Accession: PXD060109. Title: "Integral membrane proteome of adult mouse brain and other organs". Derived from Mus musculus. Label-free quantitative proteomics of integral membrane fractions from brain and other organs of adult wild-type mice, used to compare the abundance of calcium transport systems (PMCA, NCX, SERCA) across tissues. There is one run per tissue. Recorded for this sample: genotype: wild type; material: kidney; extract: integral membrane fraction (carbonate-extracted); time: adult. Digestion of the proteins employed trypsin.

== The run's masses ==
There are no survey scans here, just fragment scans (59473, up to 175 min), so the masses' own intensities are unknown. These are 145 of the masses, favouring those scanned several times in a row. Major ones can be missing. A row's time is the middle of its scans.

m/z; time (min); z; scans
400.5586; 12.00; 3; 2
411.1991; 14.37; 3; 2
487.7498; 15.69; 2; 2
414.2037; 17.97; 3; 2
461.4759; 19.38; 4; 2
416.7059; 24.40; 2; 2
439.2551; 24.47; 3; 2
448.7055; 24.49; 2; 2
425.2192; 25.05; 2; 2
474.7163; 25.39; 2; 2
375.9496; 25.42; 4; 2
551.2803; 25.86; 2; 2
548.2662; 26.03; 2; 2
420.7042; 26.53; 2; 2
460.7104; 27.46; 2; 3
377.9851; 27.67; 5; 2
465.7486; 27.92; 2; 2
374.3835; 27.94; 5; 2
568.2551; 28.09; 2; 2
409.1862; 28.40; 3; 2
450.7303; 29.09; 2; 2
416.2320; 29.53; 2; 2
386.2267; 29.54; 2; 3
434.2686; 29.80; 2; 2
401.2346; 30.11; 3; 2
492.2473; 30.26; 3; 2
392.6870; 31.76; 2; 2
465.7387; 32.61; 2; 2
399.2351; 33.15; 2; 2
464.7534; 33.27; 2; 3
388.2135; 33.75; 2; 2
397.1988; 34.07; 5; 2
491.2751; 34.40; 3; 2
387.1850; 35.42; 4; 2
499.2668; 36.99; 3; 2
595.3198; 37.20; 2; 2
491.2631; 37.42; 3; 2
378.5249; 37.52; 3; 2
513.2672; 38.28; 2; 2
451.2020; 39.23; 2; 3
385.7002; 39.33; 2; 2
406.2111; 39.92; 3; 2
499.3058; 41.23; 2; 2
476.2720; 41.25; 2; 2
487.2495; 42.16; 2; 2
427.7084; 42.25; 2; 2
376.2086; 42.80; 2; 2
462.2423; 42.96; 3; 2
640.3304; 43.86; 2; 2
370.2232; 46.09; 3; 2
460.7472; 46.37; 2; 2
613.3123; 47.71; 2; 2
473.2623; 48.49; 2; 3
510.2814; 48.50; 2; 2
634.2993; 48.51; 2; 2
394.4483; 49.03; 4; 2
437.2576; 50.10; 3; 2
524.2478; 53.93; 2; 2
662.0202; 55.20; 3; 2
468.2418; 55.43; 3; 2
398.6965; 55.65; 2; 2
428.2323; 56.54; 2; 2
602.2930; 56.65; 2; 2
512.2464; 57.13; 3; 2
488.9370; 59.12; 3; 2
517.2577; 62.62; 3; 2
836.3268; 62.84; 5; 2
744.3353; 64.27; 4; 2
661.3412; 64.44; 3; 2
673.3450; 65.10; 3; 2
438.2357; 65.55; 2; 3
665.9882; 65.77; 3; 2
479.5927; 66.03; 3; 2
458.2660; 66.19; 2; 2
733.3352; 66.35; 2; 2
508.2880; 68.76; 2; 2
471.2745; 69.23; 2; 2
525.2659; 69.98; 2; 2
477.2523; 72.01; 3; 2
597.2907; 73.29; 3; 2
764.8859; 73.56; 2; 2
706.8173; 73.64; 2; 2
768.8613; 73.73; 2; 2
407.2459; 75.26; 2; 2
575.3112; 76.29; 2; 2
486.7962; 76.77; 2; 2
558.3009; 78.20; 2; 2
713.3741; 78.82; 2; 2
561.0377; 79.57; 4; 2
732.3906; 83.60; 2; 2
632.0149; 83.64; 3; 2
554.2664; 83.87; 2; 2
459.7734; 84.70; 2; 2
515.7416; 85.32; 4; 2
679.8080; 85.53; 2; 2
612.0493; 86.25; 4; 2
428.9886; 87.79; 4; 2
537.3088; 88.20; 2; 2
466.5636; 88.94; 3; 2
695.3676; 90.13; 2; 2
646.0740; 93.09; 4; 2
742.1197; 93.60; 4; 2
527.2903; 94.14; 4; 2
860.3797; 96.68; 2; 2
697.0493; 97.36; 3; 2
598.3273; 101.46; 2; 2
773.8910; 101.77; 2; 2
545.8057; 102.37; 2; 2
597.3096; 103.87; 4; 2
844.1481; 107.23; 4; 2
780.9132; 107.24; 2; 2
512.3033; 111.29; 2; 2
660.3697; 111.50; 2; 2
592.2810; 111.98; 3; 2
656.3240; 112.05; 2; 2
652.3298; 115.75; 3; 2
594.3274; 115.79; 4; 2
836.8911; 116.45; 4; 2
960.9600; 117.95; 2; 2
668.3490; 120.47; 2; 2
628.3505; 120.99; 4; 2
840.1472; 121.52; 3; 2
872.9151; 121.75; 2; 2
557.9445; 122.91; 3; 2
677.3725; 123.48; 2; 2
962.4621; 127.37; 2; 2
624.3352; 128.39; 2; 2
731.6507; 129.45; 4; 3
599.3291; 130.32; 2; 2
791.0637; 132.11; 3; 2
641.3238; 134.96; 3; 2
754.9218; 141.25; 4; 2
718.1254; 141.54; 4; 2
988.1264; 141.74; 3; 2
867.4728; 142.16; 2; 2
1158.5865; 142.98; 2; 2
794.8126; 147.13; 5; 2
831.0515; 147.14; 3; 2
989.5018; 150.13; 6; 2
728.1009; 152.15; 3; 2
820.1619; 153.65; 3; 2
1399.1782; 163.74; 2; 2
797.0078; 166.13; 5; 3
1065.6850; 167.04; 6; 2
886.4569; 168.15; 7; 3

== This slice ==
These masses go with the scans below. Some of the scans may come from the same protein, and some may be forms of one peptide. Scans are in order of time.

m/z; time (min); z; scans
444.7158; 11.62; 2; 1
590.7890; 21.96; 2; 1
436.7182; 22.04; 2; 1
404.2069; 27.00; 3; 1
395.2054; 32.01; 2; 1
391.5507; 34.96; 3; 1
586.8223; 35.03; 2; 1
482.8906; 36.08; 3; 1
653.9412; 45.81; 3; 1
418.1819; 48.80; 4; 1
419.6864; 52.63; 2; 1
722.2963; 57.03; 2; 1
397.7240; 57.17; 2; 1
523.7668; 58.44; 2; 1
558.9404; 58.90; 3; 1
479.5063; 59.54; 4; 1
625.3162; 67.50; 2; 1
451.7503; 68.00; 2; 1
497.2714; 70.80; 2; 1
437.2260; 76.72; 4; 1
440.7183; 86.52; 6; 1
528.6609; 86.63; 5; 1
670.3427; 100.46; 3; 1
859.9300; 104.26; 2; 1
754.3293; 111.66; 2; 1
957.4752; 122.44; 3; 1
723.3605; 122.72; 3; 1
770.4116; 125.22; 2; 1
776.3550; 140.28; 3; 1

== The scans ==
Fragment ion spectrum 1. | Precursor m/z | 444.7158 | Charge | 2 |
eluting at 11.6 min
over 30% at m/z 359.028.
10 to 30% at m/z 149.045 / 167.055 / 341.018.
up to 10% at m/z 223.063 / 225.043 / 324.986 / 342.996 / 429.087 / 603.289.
Likeliest peptide: EGVTAM(+15.99)HK - 60%
Source protein: ATPase family AAA domain-containing protein 3A (Atad3a, Q925I1), if the peptide is right
Annotated peaks: 603.289 -> y5

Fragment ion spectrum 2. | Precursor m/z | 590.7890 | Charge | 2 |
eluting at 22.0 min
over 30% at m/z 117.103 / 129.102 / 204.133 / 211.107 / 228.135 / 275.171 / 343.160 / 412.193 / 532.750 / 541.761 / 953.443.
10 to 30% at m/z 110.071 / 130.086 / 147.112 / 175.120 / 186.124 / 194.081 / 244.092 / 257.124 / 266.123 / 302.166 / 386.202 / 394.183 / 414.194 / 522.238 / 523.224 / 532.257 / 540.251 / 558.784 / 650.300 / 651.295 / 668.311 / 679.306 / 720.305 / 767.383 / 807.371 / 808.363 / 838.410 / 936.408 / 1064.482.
Likeliest peptide: VQDAVQQHQQ - 99%
Source protein: ATPase family AAA domain-containing protein 3A (Atad3a, Q925I1)
Annotated peaks: 110.071 -> imm(H); 211.107 -> b2-NH3; 228.135 -> b2; 244.092 -> int(QD); 257.124 -> y2-H2O; 266.123 -> int(QH); 343.160 -> b3; 386.202 -> a4; 394.183 -> y3-H2O; 412.193 -> y3; 414.194 -> b4; 522.238 -> y4-H2O; 523.224 -> y4-NH3; 540.251 -> y4; 668.311 -> y5; 767.383 -> y6; 838.410 -> y7; 936.408 -> y8-NH3; 953.443 -> y8; 1064.482 -> y9-NH3

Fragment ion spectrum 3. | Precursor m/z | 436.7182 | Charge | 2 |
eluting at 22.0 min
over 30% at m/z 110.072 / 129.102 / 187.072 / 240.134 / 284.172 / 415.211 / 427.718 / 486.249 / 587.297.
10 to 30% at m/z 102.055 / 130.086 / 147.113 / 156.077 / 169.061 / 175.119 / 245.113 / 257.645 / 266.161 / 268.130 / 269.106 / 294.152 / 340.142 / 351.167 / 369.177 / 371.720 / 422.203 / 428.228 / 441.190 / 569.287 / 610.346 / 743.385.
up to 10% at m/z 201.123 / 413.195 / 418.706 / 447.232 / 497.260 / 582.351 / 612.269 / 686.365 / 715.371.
Likeliest peptide: EGVTAMHK - 99%
Source protein: ATPase family AAA domain-containing protein 3A (Atad3a, Q925I1)
Annotated peaks: 102.055 -> a1; 110.072 -> imm(H); 129.102 -> y1-H2O; 130.086 -> y1-NH3; 147.113 -> y1; 169.061 -> b2-H2O; 187.072 -> b2; 201.123 -> int(VT); 266.161 -> y2-H2O; 268.130 -> b3-H2O; 269.106 -> int(MH); 284.172 -> y2; 294.152 -> y5++; 340.142 -> int(AMH); 369.177 -> b4-H2O; 415.211 -> y3; 427.718 -> p-H2O++; 441.190 -> int(TAMH); 486.249 -> y4; 569.287 -> y5-H2O; 587.297 -> y5; 686.365 -> y6; 743.385 -> y7

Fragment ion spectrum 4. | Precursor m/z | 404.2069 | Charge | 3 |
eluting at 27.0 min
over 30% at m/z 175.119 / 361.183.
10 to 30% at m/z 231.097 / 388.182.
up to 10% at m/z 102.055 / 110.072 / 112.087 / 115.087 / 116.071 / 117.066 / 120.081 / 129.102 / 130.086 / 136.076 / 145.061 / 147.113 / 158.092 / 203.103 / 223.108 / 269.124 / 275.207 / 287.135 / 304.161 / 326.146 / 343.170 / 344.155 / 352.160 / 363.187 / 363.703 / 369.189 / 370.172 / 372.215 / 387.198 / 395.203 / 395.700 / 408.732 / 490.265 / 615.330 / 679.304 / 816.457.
Likeliest peptide: GSSYGNQELKK - 90%
Source protein: 1-acyl-sn-glycerol-3-phosphate acyltransferase gamma (Agpat3, Q9D517)
Annotated peaks: 102.055 -> imm(E); 117.066 -> a2; 129.102 -> y1-H2O; 130.086 -> y1-NH3; 136.076 -> imm(Y); 145.061 -> b2; 147.113 -> y1; 275.207 -> y2; 408.732 -> y7++; 490.265 -> y8++; 816.457 -> y7

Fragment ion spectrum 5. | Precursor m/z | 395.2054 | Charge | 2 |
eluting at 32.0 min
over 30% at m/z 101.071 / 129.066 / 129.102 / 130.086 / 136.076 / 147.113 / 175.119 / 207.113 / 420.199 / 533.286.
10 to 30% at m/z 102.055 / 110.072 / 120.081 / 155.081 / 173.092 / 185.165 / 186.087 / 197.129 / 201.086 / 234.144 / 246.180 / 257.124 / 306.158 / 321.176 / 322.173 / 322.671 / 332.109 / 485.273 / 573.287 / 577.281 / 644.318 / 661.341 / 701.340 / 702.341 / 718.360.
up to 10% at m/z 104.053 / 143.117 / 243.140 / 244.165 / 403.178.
Likeliest peptide: AGQLNMR - 99%
Source protein: Proton-coupled zinc antiporter SLC30A1 (Slc30a1, Q60738)
Annotated peaks: 101.071 -> a2; 104.053 -> imm(M); 129.066 -> b2; 175.119 -> y1; 257.124 -> b3; 306.158 -> y2; 403.178 -> y3-NH3; 420.199 -> y3; 533.286 -> y4; 644.318 -> y5-NH3; 661.341 -> y5; 701.340 -> y6-NH3; 718.360 -> y6

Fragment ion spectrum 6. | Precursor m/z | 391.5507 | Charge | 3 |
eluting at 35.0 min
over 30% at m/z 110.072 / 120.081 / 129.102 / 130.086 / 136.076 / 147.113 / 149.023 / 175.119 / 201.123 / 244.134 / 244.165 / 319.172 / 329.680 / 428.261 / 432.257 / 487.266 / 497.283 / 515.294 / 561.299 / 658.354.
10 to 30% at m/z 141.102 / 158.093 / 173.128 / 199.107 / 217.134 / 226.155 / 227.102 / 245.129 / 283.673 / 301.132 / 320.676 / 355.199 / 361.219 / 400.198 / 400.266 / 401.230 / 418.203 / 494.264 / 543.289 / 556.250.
Likeliest peptide: RISASPEASVR - 99%
Source protein: Carbonic anhydrase 15 (Ca15, Q99N23)
Annotated peaks: 158.093 -> y1-NH3; 175.119 -> y1; 320.676 -> y6-H2O++; 329.680 -> y6++; 361.219 -> y3; 400.198 -> y8-NH3++; 400.266 -> a4; 428.261 -> b4; 432.257 -> y4; 497.283 -> b5-H2O; 515.294 -> b5; 543.289 -> y5-H2O; 561.299 -> y5; 658.354 -> y6

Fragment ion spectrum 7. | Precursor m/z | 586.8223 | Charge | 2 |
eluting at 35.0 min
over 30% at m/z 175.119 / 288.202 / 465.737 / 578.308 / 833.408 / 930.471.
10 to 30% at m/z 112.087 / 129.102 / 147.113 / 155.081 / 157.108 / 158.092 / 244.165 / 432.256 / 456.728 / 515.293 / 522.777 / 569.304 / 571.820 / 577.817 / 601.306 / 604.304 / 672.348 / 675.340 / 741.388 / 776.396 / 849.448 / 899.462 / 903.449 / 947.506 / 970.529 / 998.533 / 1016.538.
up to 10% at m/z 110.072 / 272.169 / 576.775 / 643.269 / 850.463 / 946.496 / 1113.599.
The same neutral mass as scan 6, at another charge and at about the same time. Shared peaks include scan 6's b5, y1 and y4.
Likeliest peptide: RISASPEASVR - 99%
Source protein: Carbonic anhydrase 15 (Ca15, Q99N23)
Annotated peaks: 112.087 -> imm(R-NH3); 157.108 -> y1-H2O; 158.092 -> y1-NH3; 175.119 -> y1; 432.256 -> y4; 515.293 -> b5; 577.817 -> p-H2O++; 578.308 -> p-NH3++; 741.388 -> b7; 899.462 -> b9; 903.449 -> y9; 970.529 -> a10; 998.533 -> b10; 1016.538 -> y10

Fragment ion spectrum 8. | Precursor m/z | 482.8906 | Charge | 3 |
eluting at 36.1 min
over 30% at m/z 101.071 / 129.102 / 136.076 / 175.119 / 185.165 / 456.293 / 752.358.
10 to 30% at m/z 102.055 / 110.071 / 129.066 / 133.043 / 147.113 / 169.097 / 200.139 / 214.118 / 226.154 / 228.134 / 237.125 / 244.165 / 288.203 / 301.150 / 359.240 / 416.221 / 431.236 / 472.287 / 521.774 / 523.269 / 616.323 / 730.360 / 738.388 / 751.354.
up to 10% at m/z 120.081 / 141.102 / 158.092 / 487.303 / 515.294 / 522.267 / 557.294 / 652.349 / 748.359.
Likeliest peptide: VNSC(+57.02)QQNC(+57.02)PAIR - 99%
Source protein: Carbonic anhydrase 15 (Ca15, Q99N23)
Annotated peaks: 101.071 -> imm(Q); 133.043 -> imm(C(cam)); 158.092 -> y1-NH3; 175.119 -> y1; 214.118 -> b2; 288.203 -> y2; 301.150 -> b3; 359.240 -> y3; 456.293 -> y4; 616.323 -> y5; 730.360 -> y6

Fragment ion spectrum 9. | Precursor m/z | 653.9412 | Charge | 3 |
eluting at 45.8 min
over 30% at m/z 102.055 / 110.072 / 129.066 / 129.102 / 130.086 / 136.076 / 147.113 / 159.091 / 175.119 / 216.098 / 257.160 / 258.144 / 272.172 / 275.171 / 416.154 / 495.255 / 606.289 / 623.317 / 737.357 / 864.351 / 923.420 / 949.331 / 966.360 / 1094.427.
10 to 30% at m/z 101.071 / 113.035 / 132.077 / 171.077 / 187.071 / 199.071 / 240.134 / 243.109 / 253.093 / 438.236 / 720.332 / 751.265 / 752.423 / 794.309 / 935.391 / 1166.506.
Likeliest peptide: TNYDHYGDAGENQGYQK - 99%
Source protein: DnaJ homolog subfamily C member 16 (Dnajc16, Q80TN4)
Annotated peaks: 101.071 -> imm(Q); 102.055 -> imm(E); 110.072 -> imm(H); 129.066 -> int(AG); 129.102 -> y1-H2O; 130.086 -> y1-NH3; 136.076 -> imm(Y); 147.113 -> y1; 187.071 -> int(DA); 199.071 -> b2-NH3; 216.098 -> b2; 243.109 -> int(NQ); 253.093 -> int(DH); 257.160 -> y2-H2O; 258.144 -> y2-NH3; 275.171 -> y2; 416.154 -> int(YDH); 438.236 -> y3; 495.255 -> y4; 606.289 -> y5-NH3; 623.317 -> y5; 720.332 -> y6-NH3; 737.357 -> y6; 794.309 -> b6; 864.351 -> y15-NH3++; 923.420 -> y8; 949.331 -> b8-NH3; 966.360 -> b8; 1166.506 -> y11

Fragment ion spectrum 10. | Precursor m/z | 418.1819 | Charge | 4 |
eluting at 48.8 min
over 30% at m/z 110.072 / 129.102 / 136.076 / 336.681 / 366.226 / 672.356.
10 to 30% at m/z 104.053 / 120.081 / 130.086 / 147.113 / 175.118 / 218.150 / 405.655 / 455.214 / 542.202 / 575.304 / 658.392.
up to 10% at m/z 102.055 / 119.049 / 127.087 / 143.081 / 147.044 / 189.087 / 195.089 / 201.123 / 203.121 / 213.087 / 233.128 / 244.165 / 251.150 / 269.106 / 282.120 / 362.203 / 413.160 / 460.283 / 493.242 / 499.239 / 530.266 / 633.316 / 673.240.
Likeliest peptide: HGSMEMHMVHMNTK - 99%
Source protein: Carbonic anhydrase 15 (Ca15, Q99N23)
Annotated peaks: 102.055 -> imm(E); 104.053 -> imm(M); 110.072 -> imm(H); 129.102 -> y1-H2O; 130.086 -> y1-NH3; 147.113 -> y1; 195.089 -> b2; 282.120 -> b3; 362.203 -> y3; 405.655 -> b7++; 413.160 -> b4; 493.242 -> y4; 499.239 -> y8++; 542.202 -> b5; 673.240 -> b6

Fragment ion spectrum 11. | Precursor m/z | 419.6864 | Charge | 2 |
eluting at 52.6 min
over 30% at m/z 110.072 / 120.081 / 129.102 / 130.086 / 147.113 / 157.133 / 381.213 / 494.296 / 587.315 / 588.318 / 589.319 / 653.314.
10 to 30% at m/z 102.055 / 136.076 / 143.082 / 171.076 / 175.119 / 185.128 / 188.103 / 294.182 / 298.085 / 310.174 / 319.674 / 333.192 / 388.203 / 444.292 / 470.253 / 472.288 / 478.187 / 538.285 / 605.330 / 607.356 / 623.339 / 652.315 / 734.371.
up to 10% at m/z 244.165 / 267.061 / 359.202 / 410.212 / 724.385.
Likeliest peptide: C(+39.99)GPAHWK - 75%
Source protein: Carbonic anhydrase 15 (Ca15, Q99N23), if the peptide is right
Annotated peaks: 110.072 -> imm(H); 129.102 -> y1-H2O; 130.086 -> y1-NH3; 147.113 -> y1; 298.085 -> b3; 319.674 -> y5++; 333.192 -> y2; 470.253 -> y3

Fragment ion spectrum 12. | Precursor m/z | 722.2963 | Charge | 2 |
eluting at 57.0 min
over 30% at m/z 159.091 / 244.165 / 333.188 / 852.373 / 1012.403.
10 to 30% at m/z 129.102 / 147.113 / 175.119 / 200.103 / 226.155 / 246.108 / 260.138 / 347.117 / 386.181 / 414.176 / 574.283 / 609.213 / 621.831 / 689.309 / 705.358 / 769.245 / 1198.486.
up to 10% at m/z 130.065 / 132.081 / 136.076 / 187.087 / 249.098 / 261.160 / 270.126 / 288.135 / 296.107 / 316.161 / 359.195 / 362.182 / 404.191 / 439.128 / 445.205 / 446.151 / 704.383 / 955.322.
Likeliest peptide: SGTWC(+57.02)YDSQDPK - 99%
Source protein: Carbonic anhydrase 15 (Ca15, Q99N23)
Annotated peaks: 129.102 -> y1-H2O; 136.076 -> imm(Y); 147.113 -> y1; 159.091 -> imm(W); 226.155 -> y2-H2O; 244.165 -> y2; 246.108 -> b3; 260.138 -> int(TW-CO); 270.126 -> int(TW-H2O); 288.135 -> int(TW); 347.117 -> int(WC(+57.02)); 359.195 -> y3; 414.176 -> b4-H2O; 439.128 -> int(C(+57.02)YD); 446.151 -> int(DSQD); 574.283 -> y5; 689.309 -> y6; 852.373 -> y7; 1012.403 -> y8; 1198.486 -> y9

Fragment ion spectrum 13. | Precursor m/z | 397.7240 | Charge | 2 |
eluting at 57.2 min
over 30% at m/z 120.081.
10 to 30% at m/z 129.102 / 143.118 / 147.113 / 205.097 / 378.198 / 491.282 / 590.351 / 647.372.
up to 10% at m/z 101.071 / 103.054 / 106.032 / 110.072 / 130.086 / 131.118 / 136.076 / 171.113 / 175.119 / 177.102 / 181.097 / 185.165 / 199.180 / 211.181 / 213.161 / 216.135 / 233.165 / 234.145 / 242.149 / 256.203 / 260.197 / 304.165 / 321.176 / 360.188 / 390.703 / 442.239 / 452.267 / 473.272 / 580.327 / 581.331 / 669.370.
Likeliest peptide: FGVLGSSK - 99%
Source protein: 1-acyl-sn-glycerol-3-phosphate acyltransferase gamma (Agpat3, Q9D517)
Annotated peaks: 120.081 -> imm(F); 129.102 -> y1-H2O; 130.086 -> y1-NH3; 143.118 -> int(LG-CO); 147.113 -> y1; 171.113 -> int(LG); 177.102 -> a2; 185.165 -> int(VL-CO); 205.097 -> b2; 213.161 -> int(VL); 216.135 -> y2-H2O; 234.145 -> y2; 304.165 -> b3; 321.176 -> y3; 360.188 -> y4-H2O; 378.198 -> y4; 473.272 -> y5-H2O; 491.282 -> y5; 590.351 -> y6; 647.372 -> y7

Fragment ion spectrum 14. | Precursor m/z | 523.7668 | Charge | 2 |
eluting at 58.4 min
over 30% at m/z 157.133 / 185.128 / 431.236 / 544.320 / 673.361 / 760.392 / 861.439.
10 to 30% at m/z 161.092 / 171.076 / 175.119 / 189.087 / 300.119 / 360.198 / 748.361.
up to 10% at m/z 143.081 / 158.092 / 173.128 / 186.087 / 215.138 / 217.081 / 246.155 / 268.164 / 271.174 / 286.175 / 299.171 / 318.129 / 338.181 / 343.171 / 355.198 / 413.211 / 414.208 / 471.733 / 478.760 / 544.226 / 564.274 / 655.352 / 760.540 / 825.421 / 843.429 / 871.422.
Likeliest peptide: GAGLPSPEYR - 99%
Source protein: Carbonic anhydrase 15 (Ca15, Q99N23)
Annotated peaks: 158.092 -> a3; 175.119 -> y1; 186.087 -> b3; 268.164 -> int(GLP); 271.174 -> a4; 299.171 -> b4; 338.181 -> y2; 355.198 -> int(GLPS); 564.274 -> y4; 748.361 -> y6; 843.429 -> y7-H2O; 861.439 -> y7
Probable co-eluting peptide: ALTSELANAR/2 at m/z 523.29, with 185.128 -> b2; 246.155 -> y2; 286.175 -> b3; 360.198 -> y3; 431.236 -> y4; 544.320 -> y5; 673.361 -> y6; 760.392 -> y7

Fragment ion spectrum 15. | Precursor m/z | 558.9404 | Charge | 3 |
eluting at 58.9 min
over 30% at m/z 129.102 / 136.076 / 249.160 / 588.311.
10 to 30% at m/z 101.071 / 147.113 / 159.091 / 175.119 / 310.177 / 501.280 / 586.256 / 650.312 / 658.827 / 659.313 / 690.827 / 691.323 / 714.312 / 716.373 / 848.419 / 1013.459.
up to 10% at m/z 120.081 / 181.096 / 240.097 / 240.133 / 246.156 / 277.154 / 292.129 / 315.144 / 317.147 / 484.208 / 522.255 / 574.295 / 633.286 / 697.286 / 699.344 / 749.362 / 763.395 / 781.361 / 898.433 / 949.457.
Likeliest peptide: LYQEKDALQEM(+15.99)YK - 99%
Source protein: 1-acyl-sn-glycerol-3-phosphate acyltransferase gamma (Agpat3, Q9D517)
Annotated peaks: 101.071 -> imm(Q); 129.102 -> y1-H2O; 136.076 -> imm(Y); 147.113 -> y1; 249.160 -> a2; 277.154 -> b2; 292.129 -> int(YQ); 310.177 -> y2; 522.255 -> y4-CH4SO; 586.256 -> y4; 650.312 -> y5-CH4SO; 690.827 -> y11-H2O++; 691.323 -> y11-NH3++; 697.286 -> y5-NH3; 714.312 -> y5; 749.362 -> y12-CH4SO++; 763.395 -> y6-CH4SO; 781.361 -> y12++; 848.419 -> b7; 898.433 -> y7; 949.457 -> y8-CH4SO; 1013.459 -> y8

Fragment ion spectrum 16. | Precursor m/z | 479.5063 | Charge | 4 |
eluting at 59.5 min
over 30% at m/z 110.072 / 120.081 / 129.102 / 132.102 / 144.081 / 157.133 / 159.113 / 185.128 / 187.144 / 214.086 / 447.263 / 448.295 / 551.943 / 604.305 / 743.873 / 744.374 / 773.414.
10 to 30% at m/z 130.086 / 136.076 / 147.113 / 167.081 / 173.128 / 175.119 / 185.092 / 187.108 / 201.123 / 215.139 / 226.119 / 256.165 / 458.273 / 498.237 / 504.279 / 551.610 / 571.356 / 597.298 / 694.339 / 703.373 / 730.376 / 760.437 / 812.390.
Likeliest peptide: VERPDSQTNKPPHPSLL - 90%
Source protein: ATPase family AAA domain-containing protein 3A (Atad3a, Q925I1)
Annotated peaks: 110.072 -> imm(H); 132.102 -> y1; 201.123 -> a2; 597.298 -> b5; 743.873 -> b13++; 744.374 -> b13++ M+1; 760.437 -> y7; 812.390 -> b7

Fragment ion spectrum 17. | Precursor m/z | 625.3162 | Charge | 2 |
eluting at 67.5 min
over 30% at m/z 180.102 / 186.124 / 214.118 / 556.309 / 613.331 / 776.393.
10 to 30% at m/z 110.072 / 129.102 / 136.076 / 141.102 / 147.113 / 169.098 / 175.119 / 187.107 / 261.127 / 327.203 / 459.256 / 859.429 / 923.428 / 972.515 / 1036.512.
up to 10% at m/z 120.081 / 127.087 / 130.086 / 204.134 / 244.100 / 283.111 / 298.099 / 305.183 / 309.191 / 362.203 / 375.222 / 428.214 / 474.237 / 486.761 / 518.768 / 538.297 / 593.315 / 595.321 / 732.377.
Likeliest peptide: NVLM(+15.99)YGPPGTGK - 99%
Source protein: ATPase family AAA domain-containing protein 3A (Atad3a, Q925I1)
Annotated peaks: 129.102 -> y1-H2O; 130.086 -> y1-NH3; 136.076 -> imm(Y); 147.113 -> y1; 186.124 -> a2; 187.107 -> y2-NH3; 204.134 -> y2; 214.118 -> b2; 261.127 -> int(LM(+15.99)); 305.183 -> y3; 309.191 -> b3-H2O; 327.203 -> b3; 362.203 -> y4; 459.256 -> y5; 474.237 -> b4; 538.297 -> y6-H2O; 556.309 -> y6; 593.315 -> p-CH4SO++; 595.321 -> y7-H2O; 613.331 -> y7; 776.393 -> y8; 859.429 -> y9-CH4SO; 923.428 -> y9; 972.515 -> y10-CH4SO; 1036.512 -> y10

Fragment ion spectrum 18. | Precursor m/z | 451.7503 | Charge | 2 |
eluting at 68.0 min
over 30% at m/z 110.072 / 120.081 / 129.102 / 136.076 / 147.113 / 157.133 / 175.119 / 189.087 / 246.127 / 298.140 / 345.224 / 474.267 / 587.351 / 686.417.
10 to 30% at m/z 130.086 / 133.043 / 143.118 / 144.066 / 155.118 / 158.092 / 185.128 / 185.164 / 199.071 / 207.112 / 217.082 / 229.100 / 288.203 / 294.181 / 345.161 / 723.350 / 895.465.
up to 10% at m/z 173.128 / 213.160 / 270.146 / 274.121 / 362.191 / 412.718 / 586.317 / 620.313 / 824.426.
Likeliest peptide: DTVIEGLR - 99%
Source protein: 1-acyl-sn-glycerol-3-phosphate acyltransferase gamma (Agpat3, Q9D517)
Annotated peaks: 158.092 -> y1-NH3; 175.119 -> y1; 185.164 -> int(VI-CO); 189.087 -> a2; 199.071 -> b2-H2O; 213.160 -> int(VI); 217.082 -> b2; 288.203 -> y2; 294.181 -> y5++; 298.140 -> b3-H2O; 345.224 -> y3; 474.267 -> y4; 587.351 -> y5; 686.417 -> y6
Probable co-eluting peptide: C(+57.02)LALATHDNPLK/3 at m/z 451.57, with 147.113 -> y1; 274.121 -> b2; 345.161 -> b3; 586.317 -> y5; 824.426 -> y7; 895.465 -> y8

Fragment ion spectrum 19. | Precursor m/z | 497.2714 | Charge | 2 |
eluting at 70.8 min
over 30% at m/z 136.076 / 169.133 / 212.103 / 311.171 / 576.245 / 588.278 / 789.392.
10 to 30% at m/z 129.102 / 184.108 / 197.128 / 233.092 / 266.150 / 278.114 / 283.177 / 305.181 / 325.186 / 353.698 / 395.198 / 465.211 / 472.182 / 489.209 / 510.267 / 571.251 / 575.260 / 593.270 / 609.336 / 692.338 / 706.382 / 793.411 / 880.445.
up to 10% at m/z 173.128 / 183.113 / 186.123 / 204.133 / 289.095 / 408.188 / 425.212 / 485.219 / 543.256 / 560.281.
Likeliest peptide: LSSPVTFSR - 90%
Source protein: Prostasin (Prss8, Q9ESD1)
Annotated peaks: 173.128 -> a2; 183.113 -> b2-H2O; 353.698 -> y6++; 510.267 -> y4; 609.336 -> y5; 706.382 -> y6; 793.411 -> y7; 880.445 -> y8
Probable co-eluting peptide: YNPNVLPVQC(+57.02)TGK/3 at m/z 497.25, with 204.133 -> y2; 278.114 -> b2; 305.181 -> y3; 465.211 -> y4; 489.209 -> b4; 588.278 -> b5; 593.270 -> y5; 692.338 -> y6; 789.392 -> y7

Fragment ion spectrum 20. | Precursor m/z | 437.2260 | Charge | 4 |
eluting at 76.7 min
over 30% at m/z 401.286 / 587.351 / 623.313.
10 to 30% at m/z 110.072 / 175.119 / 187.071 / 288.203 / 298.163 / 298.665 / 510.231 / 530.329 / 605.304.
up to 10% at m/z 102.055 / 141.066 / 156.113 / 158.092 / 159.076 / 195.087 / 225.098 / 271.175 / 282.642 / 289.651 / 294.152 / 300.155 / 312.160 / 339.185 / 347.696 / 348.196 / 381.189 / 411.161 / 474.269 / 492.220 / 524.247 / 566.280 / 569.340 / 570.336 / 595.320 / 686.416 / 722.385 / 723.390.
Compared with scan 18, this peptide measures about 843.39 Da heavier. Recurring here: that scan's y1, y2, y4, y5 and y6.
Likeliest peptide: KWEEDRDTVIEGLR - 90%
Source protein: 1-acyl-sn-glycerol-3-phosphate acyltransferase gamma (Agpat3, Q9D517)
Annotated peaks: 102.055 -> imm(E); 158.092 -> b2++; 175.119 -> y1; 271.175 -> y2-NH3; 288.203 -> y2; 300.155 -> int(IEG); 474.269 -> y4; 569.340 -> y5-H2O; 587.351 -> y5; 686.416 -> y6

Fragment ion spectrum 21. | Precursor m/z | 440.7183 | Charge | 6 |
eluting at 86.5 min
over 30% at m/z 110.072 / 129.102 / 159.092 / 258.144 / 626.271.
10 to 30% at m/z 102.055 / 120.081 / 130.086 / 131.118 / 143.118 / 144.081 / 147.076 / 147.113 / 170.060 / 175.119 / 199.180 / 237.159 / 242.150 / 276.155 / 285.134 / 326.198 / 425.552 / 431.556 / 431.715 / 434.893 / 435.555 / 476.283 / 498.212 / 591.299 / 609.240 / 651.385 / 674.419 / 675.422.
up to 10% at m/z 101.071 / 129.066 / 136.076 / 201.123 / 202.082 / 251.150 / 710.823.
Likeliest peptide: LLQLHFHWGSPGHQGSEHSLDEK - 60%
Source protein: Carbonic anhydrase 15 (Ca15, Q99N23), if the peptide is right
Annotated peaks: 101.071 -> imm(Q); 102.055 -> imm(E); 110.072 -> imm(H); 120.081 -> imm(F); 129.102 -> y1-H2O; 130.086 -> y1-NH3; 147.113 -> y1; 159.092 -> imm(W); 199.180 -> a2; 258.144 -> y2-H2O; 276.155 -> y2; 591.299 -> y5; 710.823 -> y13++

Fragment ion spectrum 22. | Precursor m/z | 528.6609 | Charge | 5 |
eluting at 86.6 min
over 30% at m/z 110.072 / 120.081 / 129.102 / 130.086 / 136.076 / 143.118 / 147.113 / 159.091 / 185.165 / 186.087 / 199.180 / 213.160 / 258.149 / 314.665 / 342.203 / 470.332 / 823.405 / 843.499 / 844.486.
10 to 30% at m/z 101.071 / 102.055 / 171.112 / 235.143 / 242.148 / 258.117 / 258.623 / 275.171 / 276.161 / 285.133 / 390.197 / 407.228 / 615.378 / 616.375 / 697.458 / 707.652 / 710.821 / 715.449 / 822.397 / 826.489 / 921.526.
Likeliest peptide: LLQLHFHWGSPGHQGSEHSLDEK - 60%
Source protein: Carbonic anhydrase 15 (Ca15, Q99N23), if the peptide is right
Annotated peaks: 101.071 -> imm(Q); 102.055 -> imm(E); 110.072 -> imm(H); 120.081 -> imm(F); 129.102 -> y1-H2O; 130.086 -> y1-NH3; 147.113 -> y1; 159.091 -> imm(W); 199.180 -> a2; 258.149 -> y2-H2O; 276.161 -> y2; 710.821 -> y13++

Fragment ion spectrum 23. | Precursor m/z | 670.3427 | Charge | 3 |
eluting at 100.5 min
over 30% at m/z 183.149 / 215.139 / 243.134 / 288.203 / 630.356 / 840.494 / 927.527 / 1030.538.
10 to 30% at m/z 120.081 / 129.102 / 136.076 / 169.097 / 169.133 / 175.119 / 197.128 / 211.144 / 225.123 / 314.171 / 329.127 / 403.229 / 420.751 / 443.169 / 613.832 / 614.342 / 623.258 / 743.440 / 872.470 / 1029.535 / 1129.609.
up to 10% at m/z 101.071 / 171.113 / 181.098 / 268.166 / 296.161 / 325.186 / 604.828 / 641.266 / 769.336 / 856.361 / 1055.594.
Likeliest peptide: ELAPAC(+57.02)GGPTQSPINIDLR - 99%
Source protein: Carbonic anhydrase 15 (Ca15, Q99N23)
Annotated peaks: 101.071 -> imm(Q); 169.097 -> int(AP); 175.119 -> y1; 183.149 -> int(PI-CO); 211.144 -> int(PI); 215.139 -> a2; 225.123 -> b2-H2O; 243.134 -> b2; 288.203 -> y2; 296.161 -> b3-H2O; 314.171 -> b3; 325.186 -> int(PIN); 329.127 -> int(PAC(+57.02)); 403.229 -> y3; 420.751 -> y7++; 443.169 -> int(PAC(+57.02)GG); 630.356 -> y5; 743.440 -> y6; 840.494 -> y7; 927.527 -> y8

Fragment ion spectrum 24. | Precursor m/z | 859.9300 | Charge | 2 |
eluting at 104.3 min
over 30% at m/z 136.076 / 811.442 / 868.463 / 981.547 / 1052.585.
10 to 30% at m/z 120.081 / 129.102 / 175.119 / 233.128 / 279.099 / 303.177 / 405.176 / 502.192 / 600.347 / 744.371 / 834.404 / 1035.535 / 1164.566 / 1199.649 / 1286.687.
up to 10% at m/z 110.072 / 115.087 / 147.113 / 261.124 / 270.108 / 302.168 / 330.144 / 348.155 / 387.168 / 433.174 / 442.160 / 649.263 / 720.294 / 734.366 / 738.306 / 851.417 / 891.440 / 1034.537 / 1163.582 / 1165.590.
Likeliest peptide: no reliable match

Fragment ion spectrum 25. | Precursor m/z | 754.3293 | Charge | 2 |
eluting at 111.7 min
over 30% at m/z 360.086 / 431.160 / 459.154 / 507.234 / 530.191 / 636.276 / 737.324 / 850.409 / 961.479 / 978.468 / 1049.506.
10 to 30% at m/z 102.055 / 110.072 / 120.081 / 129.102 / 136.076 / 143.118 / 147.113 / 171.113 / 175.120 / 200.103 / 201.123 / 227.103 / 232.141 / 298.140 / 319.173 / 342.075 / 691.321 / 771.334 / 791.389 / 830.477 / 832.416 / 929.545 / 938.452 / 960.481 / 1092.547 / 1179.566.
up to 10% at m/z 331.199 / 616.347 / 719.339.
Likeliest peptide: C(+39.99)SEVAQLTEGMSGR - 70%
Source protein: ATPase family AAA domain-containing protein 3A (Atad3a, Q925I1), if the peptide is right
Annotated peaks: 102.055 -> imm(E); 143.118 -> int(VA-CO); 171.113 -> int(VA); 175.120 -> y1; 200.103 -> int(AQ); 232.141 -> y2; 319.173 -> y3; 342.075 -> b3-H2O; 360.086 -> b3; 431.160 -> a4; 459.154 -> b4; 507.234 -> y5; 530.191 -> b5; 636.276 -> y6; 737.324 -> y7; 771.334 -> b7; 850.409 -> y8; 978.468 -> y9; 1049.506 -> y10

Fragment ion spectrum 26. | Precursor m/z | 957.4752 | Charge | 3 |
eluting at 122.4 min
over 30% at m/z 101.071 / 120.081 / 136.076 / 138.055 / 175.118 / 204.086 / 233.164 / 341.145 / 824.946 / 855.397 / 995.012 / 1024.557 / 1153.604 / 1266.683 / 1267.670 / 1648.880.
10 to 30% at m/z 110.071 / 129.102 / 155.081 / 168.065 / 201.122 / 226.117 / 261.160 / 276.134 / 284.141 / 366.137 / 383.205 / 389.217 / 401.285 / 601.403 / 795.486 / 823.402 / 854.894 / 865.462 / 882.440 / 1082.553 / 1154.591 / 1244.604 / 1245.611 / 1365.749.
Likeliest peptide: IFQGYDSAPQDPWVLENDGHTVLLR - 99%
Source protein: Carbonic anhydrase 15 (Ca15, Q99N23)
Annotated peaks: 101.071 -> imm(Q); 110.071 -> imm(H); 120.081 -> imm(F); 136.076 -> imm(Y); 175.118 -> y1; 201.122 -> int(TV); 226.117 -> int(PQ); 233.164 -> a2; 261.160 -> b2; 276.134 -> int(FQ); 284.141 -> int(PW); 341.145 -> int(PQD); 383.205 -> int(PWV); 389.217 -> b3; 401.285 -> y3; 601.403 -> y5; 795.486 -> y7; 824.946 -> y14++; 995.012 -> y17++; 1024.557 -> y9; 1153.604 -> y10; 1266.683 -> y11; 1365.749 -> y12; 1648.880 -> y14

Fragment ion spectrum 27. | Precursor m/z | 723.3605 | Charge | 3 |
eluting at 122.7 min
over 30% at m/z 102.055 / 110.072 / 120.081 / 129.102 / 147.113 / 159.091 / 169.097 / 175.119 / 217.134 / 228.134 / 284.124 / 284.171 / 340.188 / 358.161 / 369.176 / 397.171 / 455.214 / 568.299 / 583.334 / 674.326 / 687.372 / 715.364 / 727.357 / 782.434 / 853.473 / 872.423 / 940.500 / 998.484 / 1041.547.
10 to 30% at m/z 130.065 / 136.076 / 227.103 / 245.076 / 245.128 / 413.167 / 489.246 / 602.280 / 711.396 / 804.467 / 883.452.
Likeliest peptide: FPLEDIPADETSAAQWLHK - 99%
Source protein: 1-acyl-sn-glycerol-3-phosphate acyltransferase gamma (Agpat3, Q9D517)
Annotated peaks: 102.055 -> imm(E); 110.072 -> imm(H); 120.081 -> imm(F); 129.102 -> y1-H2O; 147.113 -> y1; 159.091 -> imm(W); 169.097 -> int(PA); 217.134 -> a2; 245.076 -> int(ED); 245.128 -> b2; 284.124 -> int(PAD); 284.171 -> y2; 340.188 -> int(PLE); 358.161 -> int(LED); 413.167 -> int(PADE); 455.214 -> int(PLED); 568.299 -> int(PLEDI); 583.334 -> y4; 602.280 -> b5; 687.372 -> a6; 711.396 -> y5; 715.364 -> b6; 727.357 -> y13++; 782.434 -> y6; 853.473 -> y7; 883.452 -> b8; 940.500 -> y8; 998.484 -> b9; 1041.547 -> y9

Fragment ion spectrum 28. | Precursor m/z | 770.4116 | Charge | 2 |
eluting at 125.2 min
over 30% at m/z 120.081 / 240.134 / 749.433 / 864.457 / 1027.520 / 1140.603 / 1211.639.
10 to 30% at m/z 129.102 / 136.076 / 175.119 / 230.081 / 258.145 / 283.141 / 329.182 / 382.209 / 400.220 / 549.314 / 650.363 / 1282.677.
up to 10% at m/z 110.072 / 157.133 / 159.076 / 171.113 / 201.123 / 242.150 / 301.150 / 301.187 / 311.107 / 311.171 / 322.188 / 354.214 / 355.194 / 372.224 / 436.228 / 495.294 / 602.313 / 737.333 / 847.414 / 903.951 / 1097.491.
Likeliest peptide: GTVAAIYDVTLNFR - 99%
Source protein: 1-acyl-sn-glycerol-3-phosphate acyltransferase gamma (Agpat3, Q9D517)
Annotated peaks: 120.081 -> imm(F); 136.076 -> imm(Y); 159.076 -> b2; 171.113 -> int(VA); 175.119 -> y1; 201.123 -> int(TV); 240.134 -> b3-H2O; 242.150 -> int(VAA); 258.145 -> b3; 301.187 -> a4; 311.171 -> b4-H2O; 322.188 -> y2; 329.182 -> b4; 372.224 -> a5; 382.209 -> b5-H2O; 400.220 -> b5; 436.228 -> y3; 495.294 -> b6-H2O; 549.314 -> y4; 650.363 -> y5; 749.433 -> y6; 864.457 -> y7; 1027.520 -> y8; 1140.603 -> y9; 1211.639 -> y10; 1282.677 -> y11

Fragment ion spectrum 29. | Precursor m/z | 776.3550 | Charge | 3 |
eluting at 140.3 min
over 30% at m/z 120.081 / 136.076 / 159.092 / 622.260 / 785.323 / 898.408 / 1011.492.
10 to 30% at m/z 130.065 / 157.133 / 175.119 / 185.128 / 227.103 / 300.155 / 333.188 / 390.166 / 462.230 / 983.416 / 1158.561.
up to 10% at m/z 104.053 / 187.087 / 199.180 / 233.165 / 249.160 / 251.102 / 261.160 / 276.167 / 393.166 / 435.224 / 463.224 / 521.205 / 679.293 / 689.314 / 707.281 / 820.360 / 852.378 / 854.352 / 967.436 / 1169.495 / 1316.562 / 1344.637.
Likeliest peptide: LADYPEYMWFLLYC(+57.02)EGTR - 99%
Source protein: 1-acyl-sn-glycerol-3-phosphate acyltransferase gamma (Agpat3, Q9D517)
Annotated peaks: 104.053 -> imm(M); 120.081 -> imm(F); 136.076 -> imm(Y); 157.133 -> a2; 159.092 -> imm(W); 175.119 -> y1; 185.128 -> b2; 227.103 -> int(PE); 233.165 -> int(FL-CO); 261.160 -> int(FL); 276.167 -> y2; 300.155 -> b3; 333.188 -> y3; 390.166 -> int(YPE); 393.166 -> y6++; 462.230 -> y4; 521.205 -> int(PEYM); 622.260 -> y5; 689.314 -> b6; 707.281 -> int(PEYMW); 785.323 -> y6; 852.378 -> b7; 854.352 -> int(PEYMWF); 898.408 -> y7; 983.416 -> b8; 1011.492 -> y8; 1158.561 -> y9; 1169.495 -> b9; 1316.562 -> b10; 1344.637 -> y10

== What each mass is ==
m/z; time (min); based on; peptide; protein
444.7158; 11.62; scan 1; EGVTAM(+15.99)HK (uncertain); Atad3a, if the peptide is right
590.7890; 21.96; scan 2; VQDAVQQHQQ; Atad3a
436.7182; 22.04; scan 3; EGVTAMHK; Atad3a
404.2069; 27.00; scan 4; GSSYGNQELKK; Agpat3
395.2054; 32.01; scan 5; AGQLNMR; Slc30a1
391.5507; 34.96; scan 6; RISASPEASVR; Ca15
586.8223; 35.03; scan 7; RISASPEASVR; Ca15
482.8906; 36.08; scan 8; VNSC(+57.02)QQNC(+57.02)PAIR; Ca15
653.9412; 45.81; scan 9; TNYDHYGDAGENQGYQK; Dnajc16
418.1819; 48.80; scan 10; HGSMEMHMVHMNTK; Ca15
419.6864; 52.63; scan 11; C(+39.99)GPAHWK (uncertain); Ca15, if the peptide is right
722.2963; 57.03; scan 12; SGTWC(+57.02)YDSQDPK; Ca15
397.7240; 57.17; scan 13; FGVLGSSK; Agpat3
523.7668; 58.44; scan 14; GAGLPSPEYR; Ca15
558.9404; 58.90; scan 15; LYQEKDALQEM(+15.99)YK; Agpat3
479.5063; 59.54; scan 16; VERPDSQTNKPPHPSLL; Atad3a
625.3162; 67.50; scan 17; NVLM(+15.99)YGPPGTGK; Atad3a
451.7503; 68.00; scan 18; DTVIEGLR; Agpat3
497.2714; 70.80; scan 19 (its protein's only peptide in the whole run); LSSPVTFSR; Prss8 (rests on one peptide)
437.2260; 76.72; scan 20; KWEEDRDTVIEGLR; Agpat3
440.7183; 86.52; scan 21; LLQLHFHWGSPGHQGSEHSLDEK (uncertain); Ca15, if the peptide is right
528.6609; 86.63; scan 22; LLQLHFHWGSPGHQGSEHSLDEK (uncertain); Ca15, if the peptide is right
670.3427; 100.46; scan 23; ELAPAC(+57.02)GGPTQSPINIDLR; Ca15
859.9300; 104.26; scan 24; unknown; -
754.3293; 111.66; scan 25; C(+39.99)SEVAQLTEGMSGR (uncertain); Atad3a, if the peptide is right
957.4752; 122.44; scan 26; IFQGYDSAPQDPWVLENDGHTVLLR; Ca15
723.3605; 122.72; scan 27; FPLEDIPADETSAAQWLHK; Agpat3
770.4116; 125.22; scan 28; GTVAAIYDVTLNFR; Agpat3
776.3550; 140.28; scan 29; LADYPEYMWFLLYC(+57.02)EGTR; Agpat3

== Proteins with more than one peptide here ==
- Scans 2, 3, 16 and 17: 4 peptides of ATPase family AAA domain-containing protein 3A (Atad3a, Q925I1). These scans cover residues 346-357, 386-393, 557-566 and 573-589 of its 591 residues. Scans 1 and 25 may belong here too.
- Scans 4, 13, 15, 18, 20, 27, 28 and 29: 8 peptides of 1-acyl-sn-glycerol-3-phosphate acyltransferase gamma (Agpat3, Q9D517). These scans cover residues 112-119, 147-160, 162-179, 220-233, 258-289 and 364-374 of its 376 residues.
- Scans 6, 7, 8, 10, 12, 14, 23 and 26: 7 peptides of Carbonic anhydrase 15 (Ca15, Q99N23). These scans cover residues 22-33, 41-59, 71-117, 141-154 and 288-298 of its 324 residues. Scans 11, 21 and 22 may belong here too.